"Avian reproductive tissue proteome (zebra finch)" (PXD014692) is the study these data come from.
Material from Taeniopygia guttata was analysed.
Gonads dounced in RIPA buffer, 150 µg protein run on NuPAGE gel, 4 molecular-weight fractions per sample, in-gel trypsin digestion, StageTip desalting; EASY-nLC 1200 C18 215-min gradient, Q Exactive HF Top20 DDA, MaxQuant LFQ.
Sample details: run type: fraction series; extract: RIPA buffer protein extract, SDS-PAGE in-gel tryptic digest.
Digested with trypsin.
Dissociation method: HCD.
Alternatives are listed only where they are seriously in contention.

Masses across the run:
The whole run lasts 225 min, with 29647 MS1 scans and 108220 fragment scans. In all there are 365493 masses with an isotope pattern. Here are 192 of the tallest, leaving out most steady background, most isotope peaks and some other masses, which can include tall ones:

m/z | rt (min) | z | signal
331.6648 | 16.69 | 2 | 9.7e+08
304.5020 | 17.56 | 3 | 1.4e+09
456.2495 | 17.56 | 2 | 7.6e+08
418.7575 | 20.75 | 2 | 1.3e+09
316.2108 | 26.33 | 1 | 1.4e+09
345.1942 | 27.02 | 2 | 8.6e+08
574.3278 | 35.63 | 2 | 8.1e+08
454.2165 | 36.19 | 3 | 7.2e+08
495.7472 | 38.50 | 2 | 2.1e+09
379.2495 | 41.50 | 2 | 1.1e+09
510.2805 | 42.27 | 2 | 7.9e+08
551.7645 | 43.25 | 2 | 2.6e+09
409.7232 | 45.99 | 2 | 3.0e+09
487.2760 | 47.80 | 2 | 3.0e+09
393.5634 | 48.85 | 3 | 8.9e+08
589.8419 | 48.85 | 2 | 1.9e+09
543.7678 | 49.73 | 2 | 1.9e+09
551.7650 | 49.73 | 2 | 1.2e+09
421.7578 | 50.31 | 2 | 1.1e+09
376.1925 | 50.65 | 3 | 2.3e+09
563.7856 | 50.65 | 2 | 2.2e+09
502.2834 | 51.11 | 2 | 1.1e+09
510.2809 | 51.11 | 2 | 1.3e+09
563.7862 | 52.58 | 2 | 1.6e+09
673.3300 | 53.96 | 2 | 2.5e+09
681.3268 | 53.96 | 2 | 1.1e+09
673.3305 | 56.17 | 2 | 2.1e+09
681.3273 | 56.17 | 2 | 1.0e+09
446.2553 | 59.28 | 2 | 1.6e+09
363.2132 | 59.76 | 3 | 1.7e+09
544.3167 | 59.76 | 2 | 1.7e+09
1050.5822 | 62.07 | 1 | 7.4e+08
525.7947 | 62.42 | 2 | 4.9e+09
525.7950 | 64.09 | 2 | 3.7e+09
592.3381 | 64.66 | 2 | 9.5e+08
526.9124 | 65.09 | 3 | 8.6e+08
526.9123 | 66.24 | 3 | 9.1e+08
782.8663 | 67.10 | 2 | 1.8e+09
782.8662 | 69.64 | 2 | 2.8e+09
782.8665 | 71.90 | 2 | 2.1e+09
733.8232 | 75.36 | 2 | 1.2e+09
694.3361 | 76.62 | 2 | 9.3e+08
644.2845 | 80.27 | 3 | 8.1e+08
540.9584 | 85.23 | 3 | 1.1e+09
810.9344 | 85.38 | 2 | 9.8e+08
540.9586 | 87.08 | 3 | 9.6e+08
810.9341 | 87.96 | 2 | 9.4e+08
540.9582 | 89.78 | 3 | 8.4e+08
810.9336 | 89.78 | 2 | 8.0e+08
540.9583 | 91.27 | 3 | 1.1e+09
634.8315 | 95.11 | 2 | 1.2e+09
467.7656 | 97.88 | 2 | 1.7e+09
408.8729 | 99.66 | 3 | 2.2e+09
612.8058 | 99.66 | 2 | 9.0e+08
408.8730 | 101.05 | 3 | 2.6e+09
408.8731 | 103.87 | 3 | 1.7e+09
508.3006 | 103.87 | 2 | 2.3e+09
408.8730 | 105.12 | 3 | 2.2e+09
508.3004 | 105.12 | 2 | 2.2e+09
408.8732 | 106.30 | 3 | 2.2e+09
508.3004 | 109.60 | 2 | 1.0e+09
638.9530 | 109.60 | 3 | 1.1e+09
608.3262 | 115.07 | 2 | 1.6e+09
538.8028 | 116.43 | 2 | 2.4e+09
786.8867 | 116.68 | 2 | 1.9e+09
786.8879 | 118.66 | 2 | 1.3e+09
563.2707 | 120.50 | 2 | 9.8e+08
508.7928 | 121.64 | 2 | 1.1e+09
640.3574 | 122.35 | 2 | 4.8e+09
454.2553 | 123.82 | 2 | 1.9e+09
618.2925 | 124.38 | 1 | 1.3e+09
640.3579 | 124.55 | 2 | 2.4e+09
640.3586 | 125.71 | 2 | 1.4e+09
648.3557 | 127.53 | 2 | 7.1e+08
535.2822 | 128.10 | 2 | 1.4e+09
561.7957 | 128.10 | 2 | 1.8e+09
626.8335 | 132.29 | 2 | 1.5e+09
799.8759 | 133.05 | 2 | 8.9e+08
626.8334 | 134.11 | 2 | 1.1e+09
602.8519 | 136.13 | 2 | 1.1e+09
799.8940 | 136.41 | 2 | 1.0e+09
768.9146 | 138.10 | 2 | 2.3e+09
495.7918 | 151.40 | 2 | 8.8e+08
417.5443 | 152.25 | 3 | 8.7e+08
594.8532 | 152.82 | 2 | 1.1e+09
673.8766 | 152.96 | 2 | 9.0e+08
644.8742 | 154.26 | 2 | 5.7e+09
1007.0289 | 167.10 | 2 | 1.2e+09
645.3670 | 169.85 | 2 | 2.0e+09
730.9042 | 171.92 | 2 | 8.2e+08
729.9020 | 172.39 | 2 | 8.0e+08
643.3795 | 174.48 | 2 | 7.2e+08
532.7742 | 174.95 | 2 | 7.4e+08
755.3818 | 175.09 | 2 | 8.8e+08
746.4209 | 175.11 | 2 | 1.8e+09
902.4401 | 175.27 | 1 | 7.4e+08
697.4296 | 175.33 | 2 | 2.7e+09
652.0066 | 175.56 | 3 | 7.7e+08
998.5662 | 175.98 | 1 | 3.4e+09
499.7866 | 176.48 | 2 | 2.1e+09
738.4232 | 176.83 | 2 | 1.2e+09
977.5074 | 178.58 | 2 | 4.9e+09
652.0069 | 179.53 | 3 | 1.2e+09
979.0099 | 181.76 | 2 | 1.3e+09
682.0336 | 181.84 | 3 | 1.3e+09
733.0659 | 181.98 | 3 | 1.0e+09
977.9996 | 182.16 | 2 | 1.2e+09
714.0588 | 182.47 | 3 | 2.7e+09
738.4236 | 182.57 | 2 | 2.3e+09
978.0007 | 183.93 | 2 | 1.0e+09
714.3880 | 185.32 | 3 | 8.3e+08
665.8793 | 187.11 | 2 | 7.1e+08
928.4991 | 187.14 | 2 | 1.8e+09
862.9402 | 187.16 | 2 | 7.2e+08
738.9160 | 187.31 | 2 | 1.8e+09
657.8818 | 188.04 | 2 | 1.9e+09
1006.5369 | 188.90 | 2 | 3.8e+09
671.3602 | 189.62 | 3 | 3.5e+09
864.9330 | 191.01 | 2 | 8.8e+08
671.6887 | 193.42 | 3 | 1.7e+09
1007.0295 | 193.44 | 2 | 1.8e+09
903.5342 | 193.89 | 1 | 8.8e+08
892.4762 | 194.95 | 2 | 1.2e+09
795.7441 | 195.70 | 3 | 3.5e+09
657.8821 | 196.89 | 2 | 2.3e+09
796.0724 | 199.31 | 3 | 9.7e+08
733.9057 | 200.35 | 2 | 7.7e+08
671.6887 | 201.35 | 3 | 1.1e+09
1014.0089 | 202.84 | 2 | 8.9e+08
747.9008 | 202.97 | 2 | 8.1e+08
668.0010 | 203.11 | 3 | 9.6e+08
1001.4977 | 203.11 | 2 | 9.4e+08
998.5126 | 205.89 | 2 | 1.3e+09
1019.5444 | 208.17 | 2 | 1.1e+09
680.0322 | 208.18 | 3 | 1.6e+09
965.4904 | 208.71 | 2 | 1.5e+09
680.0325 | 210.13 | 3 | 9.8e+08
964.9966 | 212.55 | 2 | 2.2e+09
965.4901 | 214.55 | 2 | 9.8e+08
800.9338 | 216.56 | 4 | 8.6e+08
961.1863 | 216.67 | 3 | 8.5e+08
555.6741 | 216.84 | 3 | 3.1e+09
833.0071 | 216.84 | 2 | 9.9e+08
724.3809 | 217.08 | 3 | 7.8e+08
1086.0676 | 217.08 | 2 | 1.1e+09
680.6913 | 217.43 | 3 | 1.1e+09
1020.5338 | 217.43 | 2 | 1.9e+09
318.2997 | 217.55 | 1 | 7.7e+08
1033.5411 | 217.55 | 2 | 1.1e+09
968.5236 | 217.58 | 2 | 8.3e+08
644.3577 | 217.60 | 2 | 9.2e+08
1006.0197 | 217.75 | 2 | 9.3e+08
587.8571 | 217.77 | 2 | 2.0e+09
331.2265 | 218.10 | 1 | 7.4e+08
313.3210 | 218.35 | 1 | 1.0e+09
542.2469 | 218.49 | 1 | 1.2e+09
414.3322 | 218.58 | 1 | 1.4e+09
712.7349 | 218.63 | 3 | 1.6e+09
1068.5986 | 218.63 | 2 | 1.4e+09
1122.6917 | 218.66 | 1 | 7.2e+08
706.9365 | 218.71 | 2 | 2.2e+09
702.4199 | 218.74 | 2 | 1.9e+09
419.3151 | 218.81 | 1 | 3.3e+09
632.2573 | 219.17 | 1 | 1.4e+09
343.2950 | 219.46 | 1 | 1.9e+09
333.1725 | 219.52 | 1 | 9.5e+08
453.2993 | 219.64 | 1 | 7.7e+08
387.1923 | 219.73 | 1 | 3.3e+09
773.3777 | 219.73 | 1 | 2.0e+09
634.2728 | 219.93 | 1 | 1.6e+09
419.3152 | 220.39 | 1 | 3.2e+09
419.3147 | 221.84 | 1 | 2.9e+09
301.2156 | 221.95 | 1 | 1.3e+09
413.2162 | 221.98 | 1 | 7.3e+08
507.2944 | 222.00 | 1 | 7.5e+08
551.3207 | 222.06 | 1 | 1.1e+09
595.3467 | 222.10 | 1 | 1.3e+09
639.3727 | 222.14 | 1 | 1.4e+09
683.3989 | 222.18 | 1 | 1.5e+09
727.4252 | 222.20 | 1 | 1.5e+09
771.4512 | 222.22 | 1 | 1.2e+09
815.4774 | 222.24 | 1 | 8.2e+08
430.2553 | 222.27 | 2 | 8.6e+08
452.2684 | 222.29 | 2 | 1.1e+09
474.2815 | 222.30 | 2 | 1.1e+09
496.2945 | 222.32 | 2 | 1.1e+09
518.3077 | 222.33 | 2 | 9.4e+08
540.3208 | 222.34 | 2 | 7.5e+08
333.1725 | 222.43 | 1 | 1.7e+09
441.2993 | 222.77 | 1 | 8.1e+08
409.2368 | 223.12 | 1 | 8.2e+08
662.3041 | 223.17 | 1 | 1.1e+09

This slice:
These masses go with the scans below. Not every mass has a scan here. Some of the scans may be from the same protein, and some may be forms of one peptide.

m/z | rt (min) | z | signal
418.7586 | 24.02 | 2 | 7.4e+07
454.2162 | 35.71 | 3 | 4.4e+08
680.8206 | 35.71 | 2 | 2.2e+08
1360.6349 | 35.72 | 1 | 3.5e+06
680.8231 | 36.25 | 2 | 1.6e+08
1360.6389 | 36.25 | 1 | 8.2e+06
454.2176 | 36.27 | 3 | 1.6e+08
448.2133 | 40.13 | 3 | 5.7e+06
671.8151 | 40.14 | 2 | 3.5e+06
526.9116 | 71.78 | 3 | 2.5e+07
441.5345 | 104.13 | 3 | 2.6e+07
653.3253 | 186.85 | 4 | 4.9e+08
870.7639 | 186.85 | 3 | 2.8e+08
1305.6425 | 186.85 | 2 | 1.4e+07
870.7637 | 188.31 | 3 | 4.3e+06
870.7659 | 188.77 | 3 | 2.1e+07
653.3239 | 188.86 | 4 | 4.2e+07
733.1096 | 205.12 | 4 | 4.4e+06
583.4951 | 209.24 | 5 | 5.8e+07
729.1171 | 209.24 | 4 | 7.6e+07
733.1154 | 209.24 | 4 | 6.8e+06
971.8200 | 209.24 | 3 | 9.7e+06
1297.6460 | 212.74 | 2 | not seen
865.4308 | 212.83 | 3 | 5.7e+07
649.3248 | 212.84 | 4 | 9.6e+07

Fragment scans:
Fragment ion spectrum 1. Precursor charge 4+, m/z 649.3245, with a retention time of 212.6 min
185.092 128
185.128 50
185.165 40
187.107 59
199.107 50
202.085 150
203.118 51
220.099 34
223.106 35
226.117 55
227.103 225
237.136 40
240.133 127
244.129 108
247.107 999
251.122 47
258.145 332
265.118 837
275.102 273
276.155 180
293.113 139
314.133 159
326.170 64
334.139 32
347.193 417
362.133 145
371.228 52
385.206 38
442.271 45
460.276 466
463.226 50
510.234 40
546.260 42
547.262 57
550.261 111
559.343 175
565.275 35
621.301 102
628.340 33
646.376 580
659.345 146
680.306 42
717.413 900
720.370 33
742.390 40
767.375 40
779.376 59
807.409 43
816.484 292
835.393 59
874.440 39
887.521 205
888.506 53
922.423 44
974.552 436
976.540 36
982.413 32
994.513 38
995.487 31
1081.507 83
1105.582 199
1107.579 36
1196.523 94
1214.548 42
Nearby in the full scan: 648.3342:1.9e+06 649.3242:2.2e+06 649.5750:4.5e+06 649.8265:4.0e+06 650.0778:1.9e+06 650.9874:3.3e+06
What each peak is: {"276.155": "y(2) +EK", "347.193": "y(3) +A", "460.276": "y(4) +L", "559.343": "y(5) +V", "646.376": "y(6) +S", "717.413": "y(7) +A", "816.484": "y(8) +V", "887.521": "y(9) +A", "974.552": "y(10) +S", "1105.582": "y(11) +M", "293.113": "b(2) +EY", "550.261": "b(10)^2+", "258.145": "y(2)-H2O", "442.271": "y(4)-H2O", "275.102": "b(2)-H2O", "362.133": "b(3)-H2O", "1081.507": "b(10)-H2O", "1196.523": "b(11)-H2O", "265.118": "a(2)", "185.092": "SP internal", "185.128": "LA internal", "187.107": "SV internal", "199.107": "PE-CO internal", "227.103": "PE internal", "237.136": "VH internal", "244.129": "DK internal", "314.133": "SPE internal", "326.170": "PEV internal", "371.228": "ASVL internal", "621.301": "PEVHSA internal"}
Sequence: EYSPEVHSAVDKFMSAVASVLAEK - very high
From: Hemoglobin alpha, subunit D (HBAD, B5FXM1) (or a close relative)

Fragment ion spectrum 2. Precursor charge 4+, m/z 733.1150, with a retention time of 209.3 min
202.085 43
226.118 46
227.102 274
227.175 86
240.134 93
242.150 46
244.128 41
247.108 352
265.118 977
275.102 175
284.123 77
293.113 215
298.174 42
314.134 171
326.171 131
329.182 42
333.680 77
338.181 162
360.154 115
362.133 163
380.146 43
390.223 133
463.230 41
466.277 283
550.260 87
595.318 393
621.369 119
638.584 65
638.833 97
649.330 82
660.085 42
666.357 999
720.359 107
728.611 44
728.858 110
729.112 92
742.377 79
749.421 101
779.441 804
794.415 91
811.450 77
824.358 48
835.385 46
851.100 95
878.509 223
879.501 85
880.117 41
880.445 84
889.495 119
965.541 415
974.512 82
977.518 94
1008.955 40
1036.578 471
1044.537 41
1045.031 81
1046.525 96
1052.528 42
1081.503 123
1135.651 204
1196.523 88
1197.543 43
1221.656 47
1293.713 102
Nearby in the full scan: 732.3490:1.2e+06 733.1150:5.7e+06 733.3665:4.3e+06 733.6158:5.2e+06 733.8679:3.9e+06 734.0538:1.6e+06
What each peak is: {"338.181": "y(2) +YR", "466.277": "y(3) +K", "595.318": "y(4) +E", "666.357": "y(5) +A", "333.680": "y(5)^2+", "779.441": "y(6) +L", "390.223": "y(6)^2+", "878.509": "y(7) +V", "965.541": "y(8) +S", "1036.578": "y(9) +A", "1135.651": "y(10) +V", "1293.713": "y(12) +SA", "794.415": "y(14)^2+ +FM[Oxidation]", "1044.537": "y(19)^2+", "742.377": "y(20)^3+ +H", "660.085": "y(24)^4+", "293.113": "b(2) +EY", "380.146": "b(3) +S", "550.260": "b(10)^2+", "649.330": "y(5)-NH3", "275.102": "b(2)-H2O", "362.133": "b(3)-H2O", "824.358": "b(7)-H2O", "1081.503": "b(10)-H2O", "1196.523": "b(11)-H2O", "265.118": "a(2)", "728.611": "p-H2O^4+", "728.858": "p-NH3^4+", "227.102": "PE internal", "242.150": "AVA internal", "244.128": "DK internal", "314.134": "SPE internal", "326.171": "PEV internal", "329.182": "AEK internal", "463.230": "PEVH internal", "729.112": "p-NH3^4+ M+1", "1045.031": "y(19)^2+ M+1"}
Sequence: EYSPEVHSAVDKFM[Oxidation]SAVASVLAEKYR - very high
From: Hemoglobin alpha, subunit D (HBAD, B5FXM1) (or a close relative)

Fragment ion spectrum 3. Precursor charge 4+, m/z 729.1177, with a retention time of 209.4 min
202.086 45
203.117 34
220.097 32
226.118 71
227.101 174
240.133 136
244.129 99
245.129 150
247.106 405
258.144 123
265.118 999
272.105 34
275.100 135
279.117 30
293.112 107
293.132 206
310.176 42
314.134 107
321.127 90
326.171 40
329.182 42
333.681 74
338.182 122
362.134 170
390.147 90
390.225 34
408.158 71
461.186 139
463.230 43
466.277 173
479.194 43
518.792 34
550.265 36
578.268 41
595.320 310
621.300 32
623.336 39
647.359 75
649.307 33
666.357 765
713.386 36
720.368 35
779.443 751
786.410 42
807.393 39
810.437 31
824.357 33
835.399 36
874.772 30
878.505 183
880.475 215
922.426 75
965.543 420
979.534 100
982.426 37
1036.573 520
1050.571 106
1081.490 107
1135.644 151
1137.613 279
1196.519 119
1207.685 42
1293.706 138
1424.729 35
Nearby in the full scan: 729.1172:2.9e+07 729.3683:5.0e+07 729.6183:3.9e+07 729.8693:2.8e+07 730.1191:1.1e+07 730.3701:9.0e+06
Against scan 2, this peptide measures about 15.99 Da lighter. The peaks in common include scan 2's y(5)^2+, y(6), y(6)^2+, y(7), y(8), y(9), y(10) and y(12). Shifted by that mass, divided by the ion's charge: scan 2's y(14)^2+ to 786.410.
What each peak is: {"338.182": "y(2) +YR", "466.277": "y(3) +K", "595.320": "y(4) +E", "666.357": "y(5) +A", "333.681": "y(5)^2+", "779.443": "y(6) +L", "390.225": "y(6)^2+", "878.505": "y(7) +V", "965.543": "y(8) +S", "1036.573": "y(9) +A", "518.792": "y(9)^2+", "1135.644": "y(10) +V", "1293.706": "y(12) +SA", "647.359": "y(12)^2+", "1424.729": "y(13) +M", "786.410": "y(14)^2+ +F", "293.112": "b(2) +EY", "550.265": "b(10)^2+", "275.100": "b(2)-H2O", "362.134": "b(3)-H2O", "824.357": "b(7)-H2O", "982.426": "b(9)-H2O", "1081.490": "b(10)-H2O", "1196.519": "b(11)-H2O", "265.118": "a(2)", "227.101": "PE internal", "240.133": "EK-H2O internal", "244.129": "DK internal", "258.144": "EK internal", "279.117": "FM internal", "314.134": "SPE internal", "326.171": "PEV internal", "329.182": "AEK internal", "463.230": "PEVH internal", "621.300": "PEVHSA internal"}
Sequence: EYSPEVHSAVDKFMSAVASVLAEKYR - very high
From: Hemoglobin alpha, subunit D (HBAD, B5FXM1) (or a close relative)

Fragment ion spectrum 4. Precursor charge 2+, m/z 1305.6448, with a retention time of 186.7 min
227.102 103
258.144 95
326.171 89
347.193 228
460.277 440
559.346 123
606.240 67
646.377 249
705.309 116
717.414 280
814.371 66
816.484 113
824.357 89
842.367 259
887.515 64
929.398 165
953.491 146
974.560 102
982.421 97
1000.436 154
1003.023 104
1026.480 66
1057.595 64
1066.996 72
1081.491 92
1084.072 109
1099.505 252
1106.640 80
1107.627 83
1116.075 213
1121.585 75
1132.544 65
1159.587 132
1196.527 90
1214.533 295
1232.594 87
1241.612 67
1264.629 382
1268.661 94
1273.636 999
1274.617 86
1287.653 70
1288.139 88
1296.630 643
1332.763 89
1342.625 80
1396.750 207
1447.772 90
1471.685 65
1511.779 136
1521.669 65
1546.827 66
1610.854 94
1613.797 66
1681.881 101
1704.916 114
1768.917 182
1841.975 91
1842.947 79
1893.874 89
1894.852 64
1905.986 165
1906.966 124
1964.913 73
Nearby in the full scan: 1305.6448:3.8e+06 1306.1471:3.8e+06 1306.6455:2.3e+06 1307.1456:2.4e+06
Relative to scan 1, the neutral mass is about 16.01 Da heavier. Recurring here: scan 1's y(3), y(4), y(5), y(6), y(7), y(8), y(9) and y(10). Moved by the same mass: scan 1's y(11) to 1121.585.
What each peak is: {"347.193": "y(3) +AEK", "460.277": "y(4) +L", "559.346": "y(5) +V", "646.377": "y(6) +S", "717.414": "y(7) +A", "816.484": "y(8) +V", "887.515": "y(9) +A", "974.560": "y(10) +S", "1121.585": "y(11) +M[Oxidation]", "1268.661": "y(12) +F", "1396.750": "y(13) +K", "1511.779": "y(14) +D", "1610.854": "y(15) +V", "1681.881": "y(16) +A", "1768.917": "y(17) +S", "1905.986": "y(18) +H", "953.491": "y(18)^2+", "1003.023": "y(19)^2+ +V", "1116.075": "y(21)^2+ +PE", "1159.587": "y(22)^2+ +S", "606.240": "b(5)", "705.309": "b(6) +V", "842.367": "b(7) +H", "929.398": "b(8) +S", "1000.436": "b(9) +A", "1099.505": "b(10) +V", "1214.533": "b(11) +D", "1342.625": "b(12) +K", "1893.874": "b(17)", "1964.913": "b(18) +A", "1026.480": "b(19)^2+ +S", "1132.544": "b(21)^2+ +VL", "1232.594": "b(23)^2+ +AE", "258.144": "y(2)-H2O", "1057.595": "y(11)-CH4SO", "1447.772": "y(14)-CH4SO", "1704.916": "y(17)-CH4SO", "1841.975": "y(18)-CH4SO", "1084.072": "y(21)-CH4SO^2+", "824.357": "b(7)-H2O", "982.421": "b(9)-H2O", "1081.491": "b(10)-H2O", "1196.527": "b(11)-H2O", "1471.685": "b(13)-H2O", "1066.996": "b(20)-H2O^2+", "814.371": "a(7)", "1273.636": "p-CH4SO^2+", "1296.630": "p-H2O^2+", "227.102": "PE internal", "326.171": "PEV internal"}
Sequence: EYSPEVHSAVDKFM[Oxidation]SAVASVLAEK - very high
From: Hemoglobin alpha, subunit D (HBAD, B5FXM1) (or a close relative)

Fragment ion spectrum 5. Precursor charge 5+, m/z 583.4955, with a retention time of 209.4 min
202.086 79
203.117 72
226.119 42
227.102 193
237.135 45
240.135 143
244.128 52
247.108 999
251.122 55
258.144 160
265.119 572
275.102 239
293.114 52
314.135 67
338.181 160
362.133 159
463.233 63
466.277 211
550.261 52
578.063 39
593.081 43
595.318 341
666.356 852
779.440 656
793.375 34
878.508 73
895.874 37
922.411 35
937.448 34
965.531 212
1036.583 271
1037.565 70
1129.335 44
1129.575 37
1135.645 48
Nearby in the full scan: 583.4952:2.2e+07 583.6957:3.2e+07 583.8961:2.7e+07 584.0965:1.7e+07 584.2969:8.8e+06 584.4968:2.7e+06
The same neutral mass as scan 3, at another charge and at about the same time. Shared peaks include that scan's y(3), y(4), y(5), y(6), y(7), y(8), y(9) and y(10).
What each peak is: {"338.181": "y(2) +YR", "466.277": "y(3) +K", "595.318": "y(4) +E", "666.356": "y(5) +A", "779.440": "y(6) +L", "878.508": "y(7) +V", "965.531": "y(8) +S", "1036.583": "y(9) +A", "1135.645": "y(10) +V", "293.114": "b(2) +EY", "550.261": "b(10)^2+", "275.102": "b(2)-H2O", "362.133": "b(3)-H2O", "265.119": "a(2)", "227.102": "PE internal", "237.135": "VH internal", "240.135": "EK-H2O internal", "244.128": "DK internal", "258.144": "EK internal", "314.135": "SPE internal", "463.233": "PEVH internal"}
Sequence: EYSPEVHSAVDKFMSAVASVLAEKYR - high
From: Hemoglobin alpha, subunit D (HBAD, B5FXM1) (or a close relative)

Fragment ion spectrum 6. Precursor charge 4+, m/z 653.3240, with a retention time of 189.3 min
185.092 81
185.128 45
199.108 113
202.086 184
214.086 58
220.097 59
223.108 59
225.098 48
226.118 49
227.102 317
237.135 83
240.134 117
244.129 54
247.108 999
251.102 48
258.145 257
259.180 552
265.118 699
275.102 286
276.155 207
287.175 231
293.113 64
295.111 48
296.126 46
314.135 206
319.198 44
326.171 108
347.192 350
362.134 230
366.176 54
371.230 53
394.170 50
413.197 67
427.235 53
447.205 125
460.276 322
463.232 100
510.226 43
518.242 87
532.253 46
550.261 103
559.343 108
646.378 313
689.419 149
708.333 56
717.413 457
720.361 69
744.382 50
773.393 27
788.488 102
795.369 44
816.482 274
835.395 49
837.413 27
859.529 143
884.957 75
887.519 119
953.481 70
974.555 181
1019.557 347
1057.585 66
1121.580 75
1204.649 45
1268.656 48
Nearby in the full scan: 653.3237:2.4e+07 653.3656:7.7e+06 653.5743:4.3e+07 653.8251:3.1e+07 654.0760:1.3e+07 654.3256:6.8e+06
The same neutral mass as scan 4, at another charge, but 3 min later. Shared peaks include that scan's y(6), y(7), y(8), y(9), y(10), y(11), y(12) and y(18)^2+.
What each peak is: {"276.155": "y(2) +EK", "347.192": "y(3) +A", "460.276": "y(4) +L", "559.343": "y(5) +V", "646.378": "y(6) +S", "717.413": "y(7) +A", "816.482": "y(8) +V", "887.519": "y(9) +A", "974.555": "y(10) +S", "1121.580": "y(11) +M[Oxidation]", "1268.656": "y(12) +F", "884.957": "y(17)^2+", "953.481": "y(18)^2+ +H", "744.382": "y(21)^3+ +PEV", "773.393": "y(22)^3+ +S", "293.113": "b(2) +EY", "550.261": "b(10)^2+", "258.145": "y(2)-H2O", "1057.585": "y(11)-CH4SO", "1204.649": "y(12)-CH4SO", "275.102": "b(2)-H2O", "362.134": "b(3)-H2O", "265.118": "a(2)", "185.092": "SP internal", "185.128": "LA internal", "199.108": "PE-CO internal", "223.108": "YS-CO internal", "225.098": "HS internal", "227.102": "PE internal", "237.135": "VH internal", "244.129": "DK internal", "251.102": "YS internal", "295.111": "FM[Oxidation] internal", "296.126": "SPE-H2O internal", "314.135": "SPE internal", "326.171": "PEV internal", "366.176": "EVH internal", "371.230": "ASVL internal", "463.232": "PEVH internal"}
Sequence: EYSPEVHSAVDKFM[Oxidation]SAVASVLAEK - very high
From: Hemoglobin alpha, subunit D (HBAD, B5FXM1) (or a close relative)

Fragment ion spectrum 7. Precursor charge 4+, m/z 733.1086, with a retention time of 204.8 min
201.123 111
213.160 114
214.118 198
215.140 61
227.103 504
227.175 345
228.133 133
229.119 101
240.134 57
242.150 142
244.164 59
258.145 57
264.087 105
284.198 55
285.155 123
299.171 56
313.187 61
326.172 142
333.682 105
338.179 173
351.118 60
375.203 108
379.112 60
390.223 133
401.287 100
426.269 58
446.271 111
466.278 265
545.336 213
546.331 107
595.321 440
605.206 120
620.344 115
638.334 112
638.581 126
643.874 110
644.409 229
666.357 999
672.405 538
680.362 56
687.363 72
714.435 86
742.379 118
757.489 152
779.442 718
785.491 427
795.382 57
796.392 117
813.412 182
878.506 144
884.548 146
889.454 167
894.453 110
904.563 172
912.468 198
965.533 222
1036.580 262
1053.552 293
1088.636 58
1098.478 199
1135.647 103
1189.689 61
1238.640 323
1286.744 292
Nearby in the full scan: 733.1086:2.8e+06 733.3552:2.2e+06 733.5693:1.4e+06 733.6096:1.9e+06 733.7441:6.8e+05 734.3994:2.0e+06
The same precursor as scan 2, but 4 min earlier. Shared peaks include that scan's y(5)^2+, y(6), y(6)^2+, y(7), y(8), y(9), y(10) and y(20)^3+.
What each peak is: {"338.179": "y(2) +YR", "466.278": "y(3) +K", "595.321": "y(4) +E", "666.357": "y(5) +A", "333.682": "y(5)^2+", "779.442": "y(6) +L", "390.223": "y(6)^2+", "878.506": "y(7) +V", "965.533": "y(8) +S", "1036.580": "y(9) +A", "1135.647": "y(10) +V", "742.379": "y(20)^3+", "638.334": "y(23)^4+ +PEV", "240.134": "SAV-H2O internal", "242.150": "AVA internal", "258.145": "SAV internal", "284.198": "VLA internal", "326.172": "PEV internal", "638.581": "y(23)^4+ M+1"}
Sequence: EYSPEVHSAVDKFM[Oxidation]SAVASVLAEKYR - high
From: Hemoglobin alpha, subunit D (HBAD, B5FXM1) (or a close relative)

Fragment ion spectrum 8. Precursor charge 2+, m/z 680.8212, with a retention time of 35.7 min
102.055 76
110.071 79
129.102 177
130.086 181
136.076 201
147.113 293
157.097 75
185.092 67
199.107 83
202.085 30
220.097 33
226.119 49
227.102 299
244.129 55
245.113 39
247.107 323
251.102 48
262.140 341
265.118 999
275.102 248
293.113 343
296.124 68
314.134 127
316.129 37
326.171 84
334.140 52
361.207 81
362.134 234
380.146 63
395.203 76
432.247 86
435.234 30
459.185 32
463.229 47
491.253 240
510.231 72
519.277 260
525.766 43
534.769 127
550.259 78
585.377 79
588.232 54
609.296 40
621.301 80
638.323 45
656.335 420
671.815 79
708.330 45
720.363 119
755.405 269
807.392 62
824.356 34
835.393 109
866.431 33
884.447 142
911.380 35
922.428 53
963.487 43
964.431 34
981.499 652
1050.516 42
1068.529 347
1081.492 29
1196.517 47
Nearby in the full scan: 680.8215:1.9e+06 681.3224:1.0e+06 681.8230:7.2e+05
Compared with scan 4, this peptide measures about 1249.65 Da lighter. Moved by the same mass, divided by the ion's charge: that scan's y(14) to 262.140 (y(2) here), y(15) to 361.207 (y(3) here), y(17) to 519.277 (y(5) here), y(18) to 656.335 (y(6) here), y(21)^2+ to 491.253 (y(9)^2+ here).
What each peak is: {"147.113": "y(1) +K", "262.140": "y(2) +D", "361.207": "y(3) +V", "432.247": "y(4) +A", "519.277": "y(5) +S", "656.335": "y(6) +H", "755.405": "y(7) +V", "884.447": "y(8) +E", "981.499": "y(9) +P", "491.253": "y(9)^2+", "1068.529": "y(10) +S", "534.769": "y(10)^2+", "293.113": "b(2) +EY", "380.146": "b(3) +S", "550.259": "b(10)^2+", "129.102": "y(1)-H2O", "130.086": "y(1)-NH3", "244.129": "y(2)-H2O", "245.113": "y(2)-NH3", "638.323": "y(6)-H2O", "866.431": "y(8)-H2O", "963.487": "y(9)-H2O", "1050.516": "y(10)-H2O", "525.766": "y(10)-H2O^2+", "275.102": "b(2)-H2O", "362.134": "b(3)-H2O", "459.185": "b(4)-H2O", "588.232": "b(5)-H2O", "824.356": "b(7)-H2O", "1081.492": "b(10)-H2O", "1196.517": "b(11)-H2O", "102.055": "a(1)", "265.118": "a(2)", "671.815": "p-H2O^2+", "157.097": "SP-CO internal", "185.092": "SP internal", "199.107": "PE-CO internal", "227.102": "PE internal", "251.102": "YS internal", "296.124": "SPE-H2O internal", "314.134": "SPE internal", "326.171": "PEV internal", "395.203": "VHSA internal", "463.229": "PEVH internal", "621.301": "PEVHSA internal", "110.071": "imm H", "136.076": "imm Y"}
Sequence: EYSPEVHSAVDK - very high
From: Hemoglobin alpha, subunit D (HBAD, B5FXM1) (or a close relative)

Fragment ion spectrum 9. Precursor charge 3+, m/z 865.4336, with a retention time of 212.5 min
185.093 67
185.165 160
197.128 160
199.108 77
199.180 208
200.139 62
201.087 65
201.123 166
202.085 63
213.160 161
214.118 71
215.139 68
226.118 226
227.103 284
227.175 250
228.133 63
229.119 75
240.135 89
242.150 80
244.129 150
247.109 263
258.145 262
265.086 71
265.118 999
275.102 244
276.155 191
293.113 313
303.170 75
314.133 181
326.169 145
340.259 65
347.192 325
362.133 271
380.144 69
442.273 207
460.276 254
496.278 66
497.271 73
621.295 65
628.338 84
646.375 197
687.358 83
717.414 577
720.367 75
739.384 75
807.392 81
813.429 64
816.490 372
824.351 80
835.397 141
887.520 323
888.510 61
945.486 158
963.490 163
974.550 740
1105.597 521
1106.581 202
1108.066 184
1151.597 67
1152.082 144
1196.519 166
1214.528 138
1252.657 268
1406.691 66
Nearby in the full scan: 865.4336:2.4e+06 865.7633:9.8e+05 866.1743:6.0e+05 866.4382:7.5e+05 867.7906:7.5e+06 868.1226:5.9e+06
Same neutral mass as scan 1, at another charge and at about the same time. The peaks in common include that scan's y(3), y(4), y(6), y(7), y(8), y(9), y(10) and y(11).
What each peak is: {"276.155": "y(2) +EK", "347.192": "y(3) +A", "460.276": "y(4) +L", "646.375": "y(6) +SV", "717.414": "y(7) +A", "816.490": "y(8) +V", "887.520": "y(9) +A", "974.550": "y(10) +S", "1105.597": "y(11) +M", "1252.657": "y(12) +F", "945.486": "y(18)^2+", "1108.066": "y(21)^2+ +PEV", "1151.597": "y(22)^2+ +S", "293.113": "b(2) +EY", "380.144": "b(3) +S", "1214.528": "b(11)", "258.145": "y(2)-H2O", "739.384": "y(14)-H2O^2+", "275.102": "b(2)-H2O", "362.133": "b(3)-H2O", "824.351": "b(7)-H2O", "1196.519": "b(11)-H2O", "265.118": "a(2)", "185.093": "SP internal", "185.165": "VL-CO internal", "199.108": "PE-CO internal", "201.087": "AE internal", "201.123": "EV-CO internal", "213.160": "VL internal", "227.103": "PE internal", "229.119": "EV internal", "242.150": "AVA internal", "244.129": "DK internal", "314.133": "SPE internal", "326.169": "PEV internal", "621.295": "PEVHSA internal"}
Sequence: EYSPEVHSAVDKFMSAVASVLAEK - very high
From: Hemoglobin alpha, subunit D (HBAD, B5FXM1) (or a close relative)

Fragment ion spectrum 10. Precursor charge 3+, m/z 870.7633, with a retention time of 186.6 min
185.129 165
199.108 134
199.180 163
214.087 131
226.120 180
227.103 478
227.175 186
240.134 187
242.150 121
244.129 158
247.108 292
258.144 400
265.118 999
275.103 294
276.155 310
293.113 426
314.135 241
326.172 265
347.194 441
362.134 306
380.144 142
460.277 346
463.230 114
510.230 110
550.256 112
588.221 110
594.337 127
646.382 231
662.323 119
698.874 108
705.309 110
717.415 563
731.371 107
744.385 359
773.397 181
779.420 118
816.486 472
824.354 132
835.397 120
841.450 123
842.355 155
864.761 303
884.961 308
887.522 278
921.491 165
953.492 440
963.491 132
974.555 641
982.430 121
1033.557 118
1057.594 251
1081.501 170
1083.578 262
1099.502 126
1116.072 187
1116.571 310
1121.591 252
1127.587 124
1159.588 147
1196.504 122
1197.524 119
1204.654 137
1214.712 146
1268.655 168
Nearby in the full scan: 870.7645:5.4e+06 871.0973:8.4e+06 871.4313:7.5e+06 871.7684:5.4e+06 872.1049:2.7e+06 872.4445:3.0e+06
The same neutral mass as scan 6, in a different charge state, but 3 min earlier. Shared peaks include scan 6's y(9), y(10), y(11), y(12), y(17)^2+, y(18)^2+, y(21)^3+ and y(22)^3+.
What each peak is: {"276.155": "y(2) +EK", "347.194": "y(3) +A", "460.277": "y(4) +L", "646.382": "y(6) +SV", "717.415": "y(7) +A", "816.486": "y(8) +V", "887.522": "y(9) +A", "974.555": "y(10) +S", "1121.591": "y(11) +M[Oxidation]", "1268.655": "y(12) +F", "698.874": "y(13)^2+ +K", "841.450": "y(16)^2+ +AVD", "884.961": "y(17)^2+ +S", "953.492": "y(18)^2+ +H", "1116.072": "y(21)^2+ +PEV", "744.385": "y(21)^3+", "1159.588": "y(22)^2+ +S", "773.397": "y(22)^3+", "293.113": "b(2) +EY", "380.144": "b(3) +S", "705.309": "b(6) +PEV", "1099.502": "b(10)", "550.256": "b(10)^2+", "258.144": "y(2)-H2O", "1057.594": "y(11)-CH4SO", "1204.654": "y(12)-CH4SO", "921.491": "y(18)-CH4SO^2+", "1127.587": "y(22)-CH4SO^2+", "275.103": "b(2)-H2O", "362.134": "b(3)-H2O", "824.354": "b(7)-H2O", "982.430": "b(9)-H2O", "1081.501": "b(10)-H2O", "265.118": "a(2)", "864.761": "p-H2O^3+", "185.129": "LA internal", "199.108": "PE-CO internal", "227.103": "PE internal", "242.150": "AVA internal", "244.129": "DK internal", "314.135": "SPE internal", "326.172": "PEV internal", "463.230": "PEVH internal", "1116.571": "y(21)^2+ M+1"}
Sequence: EYSPEVHSAVDKFM[Oxidation]SAVASVLAEK - very high
From: Hemoglobin alpha, subunit D (HBAD, B5FXM1) (or a close relative)

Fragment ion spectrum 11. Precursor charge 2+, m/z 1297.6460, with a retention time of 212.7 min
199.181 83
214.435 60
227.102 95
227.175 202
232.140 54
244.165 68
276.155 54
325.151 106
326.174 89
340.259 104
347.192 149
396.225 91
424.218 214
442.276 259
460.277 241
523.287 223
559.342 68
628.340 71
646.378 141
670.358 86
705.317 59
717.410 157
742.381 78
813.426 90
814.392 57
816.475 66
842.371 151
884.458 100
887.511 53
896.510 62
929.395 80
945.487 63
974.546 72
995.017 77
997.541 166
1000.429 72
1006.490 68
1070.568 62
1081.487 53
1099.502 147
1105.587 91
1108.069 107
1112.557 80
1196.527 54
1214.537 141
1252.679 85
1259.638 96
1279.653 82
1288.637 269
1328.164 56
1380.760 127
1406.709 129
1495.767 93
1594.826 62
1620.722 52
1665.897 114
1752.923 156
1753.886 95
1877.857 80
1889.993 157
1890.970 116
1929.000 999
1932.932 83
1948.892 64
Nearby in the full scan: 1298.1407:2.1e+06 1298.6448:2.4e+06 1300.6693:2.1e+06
Same neutral mass as scan 9, in a different charge state and at about the same time. Shared peaks include that scan's y(7), y(8), y(9), y(10), y(11), y(12), y(18)^2+ and y(21)^2+.
What each peak is: {"276.155": "y(2) +EK", "347.192": "y(3) +A", "460.277": "y(4) +L", "559.342": "y(5) +V", "646.378": "y(6) +S", "717.410": "y(7) +A", "816.475": "y(8) +V", "887.511": "y(9) +A", "974.546": "y(10) +S", "1105.587": "y(11) +M", "1252.679": "y(12) +F", "1380.760": "y(13) +K", "1495.767": "y(14) +D", "1594.826": "y(15) +V", "1665.897": "y(16) +A", "1752.923": "y(17) +S", "1889.993": "y(18) +H", "945.487": "y(18)^2+", "995.017": "y(19)^2+ +V", "1108.069": "y(21)^2+ +PE", "705.317": "b(6)", "842.371": "b(7) +H", "929.395": "b(8) +S", "1000.429": "b(9) +A", "1099.502": "b(10) +V", "1214.537": "b(11) +D", "1620.722": "b(14) +KFM", "1877.857": "b(17) +SAV", "1948.892": "b(18) +A", "1081.487": "b(10)-H2O", "1196.527": "b(11)-H2O", "1288.637": "p-H2O^2+", "227.102": "PE internal"}
Sequence: EYSPEVHSAVDKFMSAVASVLAEK - very high
From: Hemoglobin alpha, subunit D (HBAD, B5FXM1) (or a close relative)

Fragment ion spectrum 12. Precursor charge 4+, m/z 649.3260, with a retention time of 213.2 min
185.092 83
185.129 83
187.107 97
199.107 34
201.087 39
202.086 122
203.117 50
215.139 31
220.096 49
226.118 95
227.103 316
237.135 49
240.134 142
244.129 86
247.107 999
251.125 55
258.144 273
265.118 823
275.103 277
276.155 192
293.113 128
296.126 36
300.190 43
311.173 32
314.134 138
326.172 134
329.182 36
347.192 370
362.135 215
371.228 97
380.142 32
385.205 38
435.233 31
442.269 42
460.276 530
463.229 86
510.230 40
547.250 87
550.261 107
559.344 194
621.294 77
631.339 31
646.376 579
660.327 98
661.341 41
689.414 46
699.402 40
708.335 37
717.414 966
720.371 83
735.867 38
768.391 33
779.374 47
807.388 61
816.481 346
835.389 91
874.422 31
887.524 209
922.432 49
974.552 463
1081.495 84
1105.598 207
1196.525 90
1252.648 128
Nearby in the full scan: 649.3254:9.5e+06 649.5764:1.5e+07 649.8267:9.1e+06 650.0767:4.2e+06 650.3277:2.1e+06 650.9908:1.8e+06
The same neutral mass as scan 11, at another charge and at about the same time. Shared peaks include that scan's y(4), y(5), y(6), y(7), y(8), y(9), y(10) and y(11).
What each peak is: {"276.155": "y(2) +EK", "347.192": "y(3) +A", "460.276": "y(4) +L", "559.344": "y(5) +V", "646.376": "y(6) +S", "717.414": "y(7) +A", "816.481": "y(8) +V", "887.524": "y(9) +A", "974.552": "y(10) +S", "1105.598": "y(11) +M", "293.113": "b(2) +EY", "380.142": "b(3) +S", "550.261": "b(10)^2+", "258.144": "y(2)-H2O", "329.182": "y(3)-H2O", "442.269": "y(4)-H2O", "699.402": "y(7)-H2O", "275.103": "b(2)-H2O", "362.135": "b(3)-H2O", "1081.495": "b(10)-H2O", "1196.525": "b(11)-H2O", "265.118": "a(2)", "185.092": "SP internal", "185.129": "LA internal", "187.107": "SV internal", "199.107": "PE-CO internal", "201.087": "AE internal", "227.103": "PE internal", "237.135": "VH internal", "244.129": "DK internal", "296.126": "SPE-H2O internal", "300.190": "SVL internal", "314.134": "SPE internal", "326.172": "PEV internal", "371.228": "ASVL internal", "463.229": "PEVH internal"}
Sequence: EYSPEVHSAVDKFMSAVASVLAEK - very high
From: Hemoglobin alpha, subunit D (HBAD, B5FXM1) (or a close relative)

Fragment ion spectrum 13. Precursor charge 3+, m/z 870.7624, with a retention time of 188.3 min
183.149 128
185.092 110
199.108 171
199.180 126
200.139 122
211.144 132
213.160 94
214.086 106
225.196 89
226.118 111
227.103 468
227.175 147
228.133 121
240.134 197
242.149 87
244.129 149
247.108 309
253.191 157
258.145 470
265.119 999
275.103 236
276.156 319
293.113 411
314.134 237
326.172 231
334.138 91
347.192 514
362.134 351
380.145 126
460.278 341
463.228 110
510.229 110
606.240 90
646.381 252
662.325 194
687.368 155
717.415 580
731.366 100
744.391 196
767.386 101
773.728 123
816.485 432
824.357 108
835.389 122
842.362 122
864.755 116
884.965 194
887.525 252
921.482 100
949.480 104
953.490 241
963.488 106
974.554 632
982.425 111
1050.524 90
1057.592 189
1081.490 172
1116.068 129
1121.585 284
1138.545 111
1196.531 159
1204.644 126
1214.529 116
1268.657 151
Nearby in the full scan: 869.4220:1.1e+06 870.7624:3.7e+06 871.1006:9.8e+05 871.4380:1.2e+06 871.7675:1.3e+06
The same neutral mass as scan 6, at another charge. Shared peaks include scan 6's y(7), y(8), y(9), y(10), y(11), y(12), y(17)^2+ and y(18)^2+.
What each peak is: {"276.156": "y(2) +EK", "347.192": "y(3) +A", "460.278": "y(4) +L", "646.381": "y(6) +SV", "717.415": "y(7) +A", "816.485": "y(8) +V", "887.525": "y(9) +A", "974.554": "y(10) +S", "1121.585": "y(11) +M[Oxidation]", "1268.657": "y(12) +F", "884.965": "y(17)^2+", "953.490": "y(18)^2+ +H", "1116.068": "y(21)^2+ +PEV", "293.113": "b(2) +EY", "380.145": "b(3) +S", "606.240": "b(5) +PE", "842.362": "b(7) +VH", "1214.529": "b(11)", "258.145": "y(2)-H2O", "1057.592": "y(11)-CH4SO", "275.103": "b(2)-H2O", "362.134": "b(3)-H2O", "824.357": "b(7)-H2O", "982.425": "b(9)-H2O", "1081.490": "b(10)-H2O", "1196.531": "b(11)-H2O", "265.119": "a(2)", "864.755": "p-H2O^3+", "185.092": "SP internal", "199.108": "PE-CO internal", "213.160": "VL internal", "227.103": "PE internal", "242.149": "AVA internal", "244.129": "DK internal", "314.134": "SPE internal", "326.172": "PEV internal", "463.228": "PEVH internal"}
Sequence: EYSPEVHSAVDKFM[Oxidation]SAVASVLAEK - very high
From: Hemoglobin alpha, subunit D (HBAD, B5FXM1) (or a close relative)

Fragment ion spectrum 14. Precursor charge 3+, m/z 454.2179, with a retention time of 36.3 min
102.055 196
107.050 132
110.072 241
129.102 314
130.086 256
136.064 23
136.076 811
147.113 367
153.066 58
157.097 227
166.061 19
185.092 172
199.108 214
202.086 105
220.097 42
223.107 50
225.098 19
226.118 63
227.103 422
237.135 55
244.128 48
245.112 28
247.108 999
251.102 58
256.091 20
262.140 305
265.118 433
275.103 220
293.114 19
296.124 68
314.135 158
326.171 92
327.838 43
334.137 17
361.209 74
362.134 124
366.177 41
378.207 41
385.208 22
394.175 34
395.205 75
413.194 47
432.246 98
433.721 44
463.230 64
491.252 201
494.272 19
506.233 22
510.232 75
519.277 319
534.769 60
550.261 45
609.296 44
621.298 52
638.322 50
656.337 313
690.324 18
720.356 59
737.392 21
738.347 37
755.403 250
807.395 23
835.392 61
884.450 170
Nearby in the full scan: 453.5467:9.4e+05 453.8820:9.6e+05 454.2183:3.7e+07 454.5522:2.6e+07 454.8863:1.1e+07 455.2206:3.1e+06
Same neutral mass as scan 8, at another charge. The peaks in common include scan 8's y(3), y(4), y(5), y(6), y(7), y(8), y(9)^2+ and y(10)^2+.
What each peak is: {"147.113": "y(1) +K", "262.140": "y(2) +D", "361.209": "y(3) +V", "432.246": "y(4) +A", "519.277": "y(5) +S", "656.337": "y(6) +H", "755.403": "y(7) +V", "378.207": "y(7)^2+", "884.450": "y(8) +E", "491.252": "y(9)^2+ +P", "327.838": "y(9)^3+", "534.769": "y(10)^2+ +S", "293.114": "b(2) +EY", "550.261": "b(10)^2+", "129.102": "y(1)-H2O", "130.086": "y(1)-NH3", "244.128": "y(2)-H2O", "245.112": "y(2)-NH3", "638.322": "y(6)-H2O", "737.392": "y(7)-H2O", "433.721": "y(8)-H2O^2+", "275.103": "b(2)-H2O", "362.134": "b(3)-H2O", "102.055": "a(1)", "265.118": "a(2)", "157.097": "SP-CO internal", "185.092": "SP internal", "199.108": "PE-CO internal", "223.107": "YS-CO internal", "225.098": "HS internal", "227.103": "PE internal", "237.135": "VH internal", "251.102": "YS internal", "296.124": "SPE-H2O internal", "314.135": "SPE internal", "326.171": "PEV internal", "366.177": "EVH internal", "395.205": "VHSA internal", "463.230": "PEVH internal", "621.298": "PEVHSA internal", "110.072": "imm H", "136.076": "imm Y"}
Sequence: EYSPEVHSAVDK - very high
From: Hemoglobin alpha, subunit D (HBAD, B5FXM1) (or a close relative)

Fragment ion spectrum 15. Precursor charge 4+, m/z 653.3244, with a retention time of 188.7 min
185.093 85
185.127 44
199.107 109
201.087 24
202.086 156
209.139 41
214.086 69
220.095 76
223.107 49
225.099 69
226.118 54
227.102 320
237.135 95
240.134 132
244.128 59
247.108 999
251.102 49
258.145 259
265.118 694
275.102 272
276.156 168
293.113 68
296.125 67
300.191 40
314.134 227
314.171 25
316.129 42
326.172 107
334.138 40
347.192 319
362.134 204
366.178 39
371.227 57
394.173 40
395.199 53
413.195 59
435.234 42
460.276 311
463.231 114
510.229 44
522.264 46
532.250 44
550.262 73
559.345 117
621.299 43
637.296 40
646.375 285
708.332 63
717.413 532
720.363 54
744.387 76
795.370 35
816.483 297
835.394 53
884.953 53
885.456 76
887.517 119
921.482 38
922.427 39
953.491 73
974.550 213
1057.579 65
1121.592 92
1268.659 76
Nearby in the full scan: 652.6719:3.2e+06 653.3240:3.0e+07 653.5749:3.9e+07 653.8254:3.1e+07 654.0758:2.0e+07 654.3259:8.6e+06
The same neutral mass as scan 10, at another charge, but 2 min later. The peaks in common include that scan's y(8), y(9), y(10), y(11), y(12), y(17)^2+, y(18)^2+ and y(21)^3+.
What each peak is: {"276.156": "y(2) +EK", "347.192": "y(3) +A", "460.276": "y(4) +L", "559.345": "y(5) +V", "646.375": "y(6) +S", "717.413": "y(7) +A", "816.483": "y(8) +V", "887.517": "y(9) +A", "974.550": "y(10) +S", "1121.592": "y(11) +M[Oxidation]", "1268.659": "y(12) +F", "884.953": "y(17)^2+", "953.491": "y(18)^2+ +H", "744.387": "y(21)^3+ +PEV", "293.113": "b(2) +EY", "550.262": "b(10)^2+", "258.145": "y(2)-H2O", "275.102": "b(2)-H2O", "362.134": "b(3)-H2O", "265.118": "a(2)", "185.093": "SP internal", "185.127": "LA internal", "199.107": "PE-CO internal", "201.087": "AE internal", "209.139": "VH-CO internal", "223.107": "YS-CO internal", "225.099": "HS internal", "227.102": "PE internal", "237.135": "VH internal", "244.128": "DK internal", "251.102": "YS internal", "296.125": "SPE-H2O internal", "300.191": "SVL internal", "314.134": "SPE internal", "314.171": "LAE internal", "326.172": "PEV internal", "366.178": "EVH internal", "371.227": "ASVL internal", "463.231": "PEVH internal", "621.299": "PEVHSA internal", "885.456": "y(17)^2+ M+1"}
Sequence: EYSPEVHSAVDKFM[Oxidation]SAVASVLAEK - very high
From: Hemoglobin alpha, subunit D (HBAD, B5FXM1) (or a close relative)

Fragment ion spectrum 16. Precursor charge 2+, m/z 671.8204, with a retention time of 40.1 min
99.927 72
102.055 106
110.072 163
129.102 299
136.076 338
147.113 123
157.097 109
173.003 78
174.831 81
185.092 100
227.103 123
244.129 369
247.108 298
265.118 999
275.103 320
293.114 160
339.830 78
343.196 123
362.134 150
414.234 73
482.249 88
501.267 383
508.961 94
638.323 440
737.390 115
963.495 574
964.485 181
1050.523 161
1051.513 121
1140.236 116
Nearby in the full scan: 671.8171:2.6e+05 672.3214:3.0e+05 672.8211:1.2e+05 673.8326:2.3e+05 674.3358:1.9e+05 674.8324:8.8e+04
Relative to scan 8, the neutral mass is about 18.00 Da lighter. Recurring here: scan 8's b(2) and y(1). Moved by the same mass: that scan's y(3) to 343.196, y(5) to 501.267, y(6) to 638.323, y(7) to 737.390, y(9) to 963.495.
What each peak is: {"147.113": "y(1) +K", "244.129": "y(2) +D[Dehydrated]", "343.196": "y(3) +V", "414.234": "y(4) +A", "501.267": "y(5) +S", "638.323": "y(6) +H", "737.390": "y(7) +V", "963.495": "y(9) +PE", "482.249": "y(9)^2+", "1050.523": "y(10) +S", "293.114": "b(2) +EY", "129.102": "y(1)-H2O", "227.103": "y(2)-NH3", "275.103": "b(2)-H2O", "362.134": "b(3)-H2O", "102.055": "a(1)", "265.118": "a(2)", "157.097": "SP-CO internal", "185.092": "SP internal", "110.072": "imm H", "136.076": "imm Y"}
Sequence: EYSPEVHSAVD[Dehydrated]K - high
From: Hemoglobin alpha, subunit D (HBAD, B5FXM1) (or a close relative)

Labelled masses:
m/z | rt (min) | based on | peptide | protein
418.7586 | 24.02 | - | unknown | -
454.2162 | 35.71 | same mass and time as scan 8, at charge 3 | EYSPEVHSAVDK | HBAD (or a close relative)
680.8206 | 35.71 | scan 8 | EYSPEVHSAVDK | HBAD (or a close relative)
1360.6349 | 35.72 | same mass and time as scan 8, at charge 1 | EYSPEVHSAVDK | HBAD (or a close relative)
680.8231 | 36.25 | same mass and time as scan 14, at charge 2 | EYSPEVHSAVDK | HBAD (or a close relative)
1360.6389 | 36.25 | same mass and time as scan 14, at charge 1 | EYSPEVHSAVDK | HBAD (or a close relative)
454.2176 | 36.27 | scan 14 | EYSPEVHSAVDK | HBAD (or a close relative)
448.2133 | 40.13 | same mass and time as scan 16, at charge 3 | EYSPEVHSAVD[Dehydrated]K | HBAD (or a close relative)
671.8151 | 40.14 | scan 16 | EYSPEVHSAVD[Dehydrated]K | HBAD (or a close relative)
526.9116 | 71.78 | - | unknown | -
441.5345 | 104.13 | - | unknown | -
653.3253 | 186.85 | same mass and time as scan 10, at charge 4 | EYSPEVHSAVDKFM[Oxidation]SAVASVLAEK | HBAD (or a close relative)
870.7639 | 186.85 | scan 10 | EYSPEVHSAVDKFM[Oxidation]SAVASVLAEK | HBAD (or a close relative)
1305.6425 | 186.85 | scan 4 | EYSPEVHSAVDKFM[Oxidation]SAVASVLAEK | HBAD (or a close relative)
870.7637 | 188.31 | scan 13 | EYSPEVHSAVDKFM[Oxidation]SAVASVLAEK | HBAD (or a close relative)
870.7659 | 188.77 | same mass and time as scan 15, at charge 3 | EYSPEVHSAVDKFM[Oxidation]SAVASVLAEK | HBAD (or a close relative)
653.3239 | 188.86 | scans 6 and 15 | EYSPEVHSAVDKFM[Oxidation]SAVASVLAEK | HBAD (or a close relative)
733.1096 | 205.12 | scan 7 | EYSPEVHSAVDKFM[Oxidation]SAVASVLAEKYR | HBAD (or a close relative)
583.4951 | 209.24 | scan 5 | EYSPEVHSAVDKFMSAVASVLAEKYR | HBAD (or a close relative)
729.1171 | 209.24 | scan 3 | EYSPEVHSAVDKFMSAVASVLAEKYR | HBAD (or a close relative)
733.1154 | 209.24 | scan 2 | EYSPEVHSAVDKFM[Oxidation]SAVASVLAEKYR | HBAD (or a close relative)
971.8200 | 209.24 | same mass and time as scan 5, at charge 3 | EYSPEVHSAVDKFMSAVASVLAEKYR | HBAD (or a close relative)
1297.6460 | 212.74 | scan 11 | EYSPEVHSAVDKFMSAVASVLAEK | HBAD (or a close relative)
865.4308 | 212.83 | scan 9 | EYSPEVHSAVDKFMSAVASVLAEK | HBAD (or a close relative)
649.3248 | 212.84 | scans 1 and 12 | EYSPEVHSAVDKFMSAVASVLAEK | HBAD (or a close relative)

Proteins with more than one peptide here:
- Scans 1, 2, 3, 4, 5, 6, 7, 8, 9, 10, 11, 12, 13, 14, 15 and 16: 3 peptides of Hemoglobin alpha, subunit D (HBAD, B5FXM1). These scans cover residues 116-141 of its 141 residues.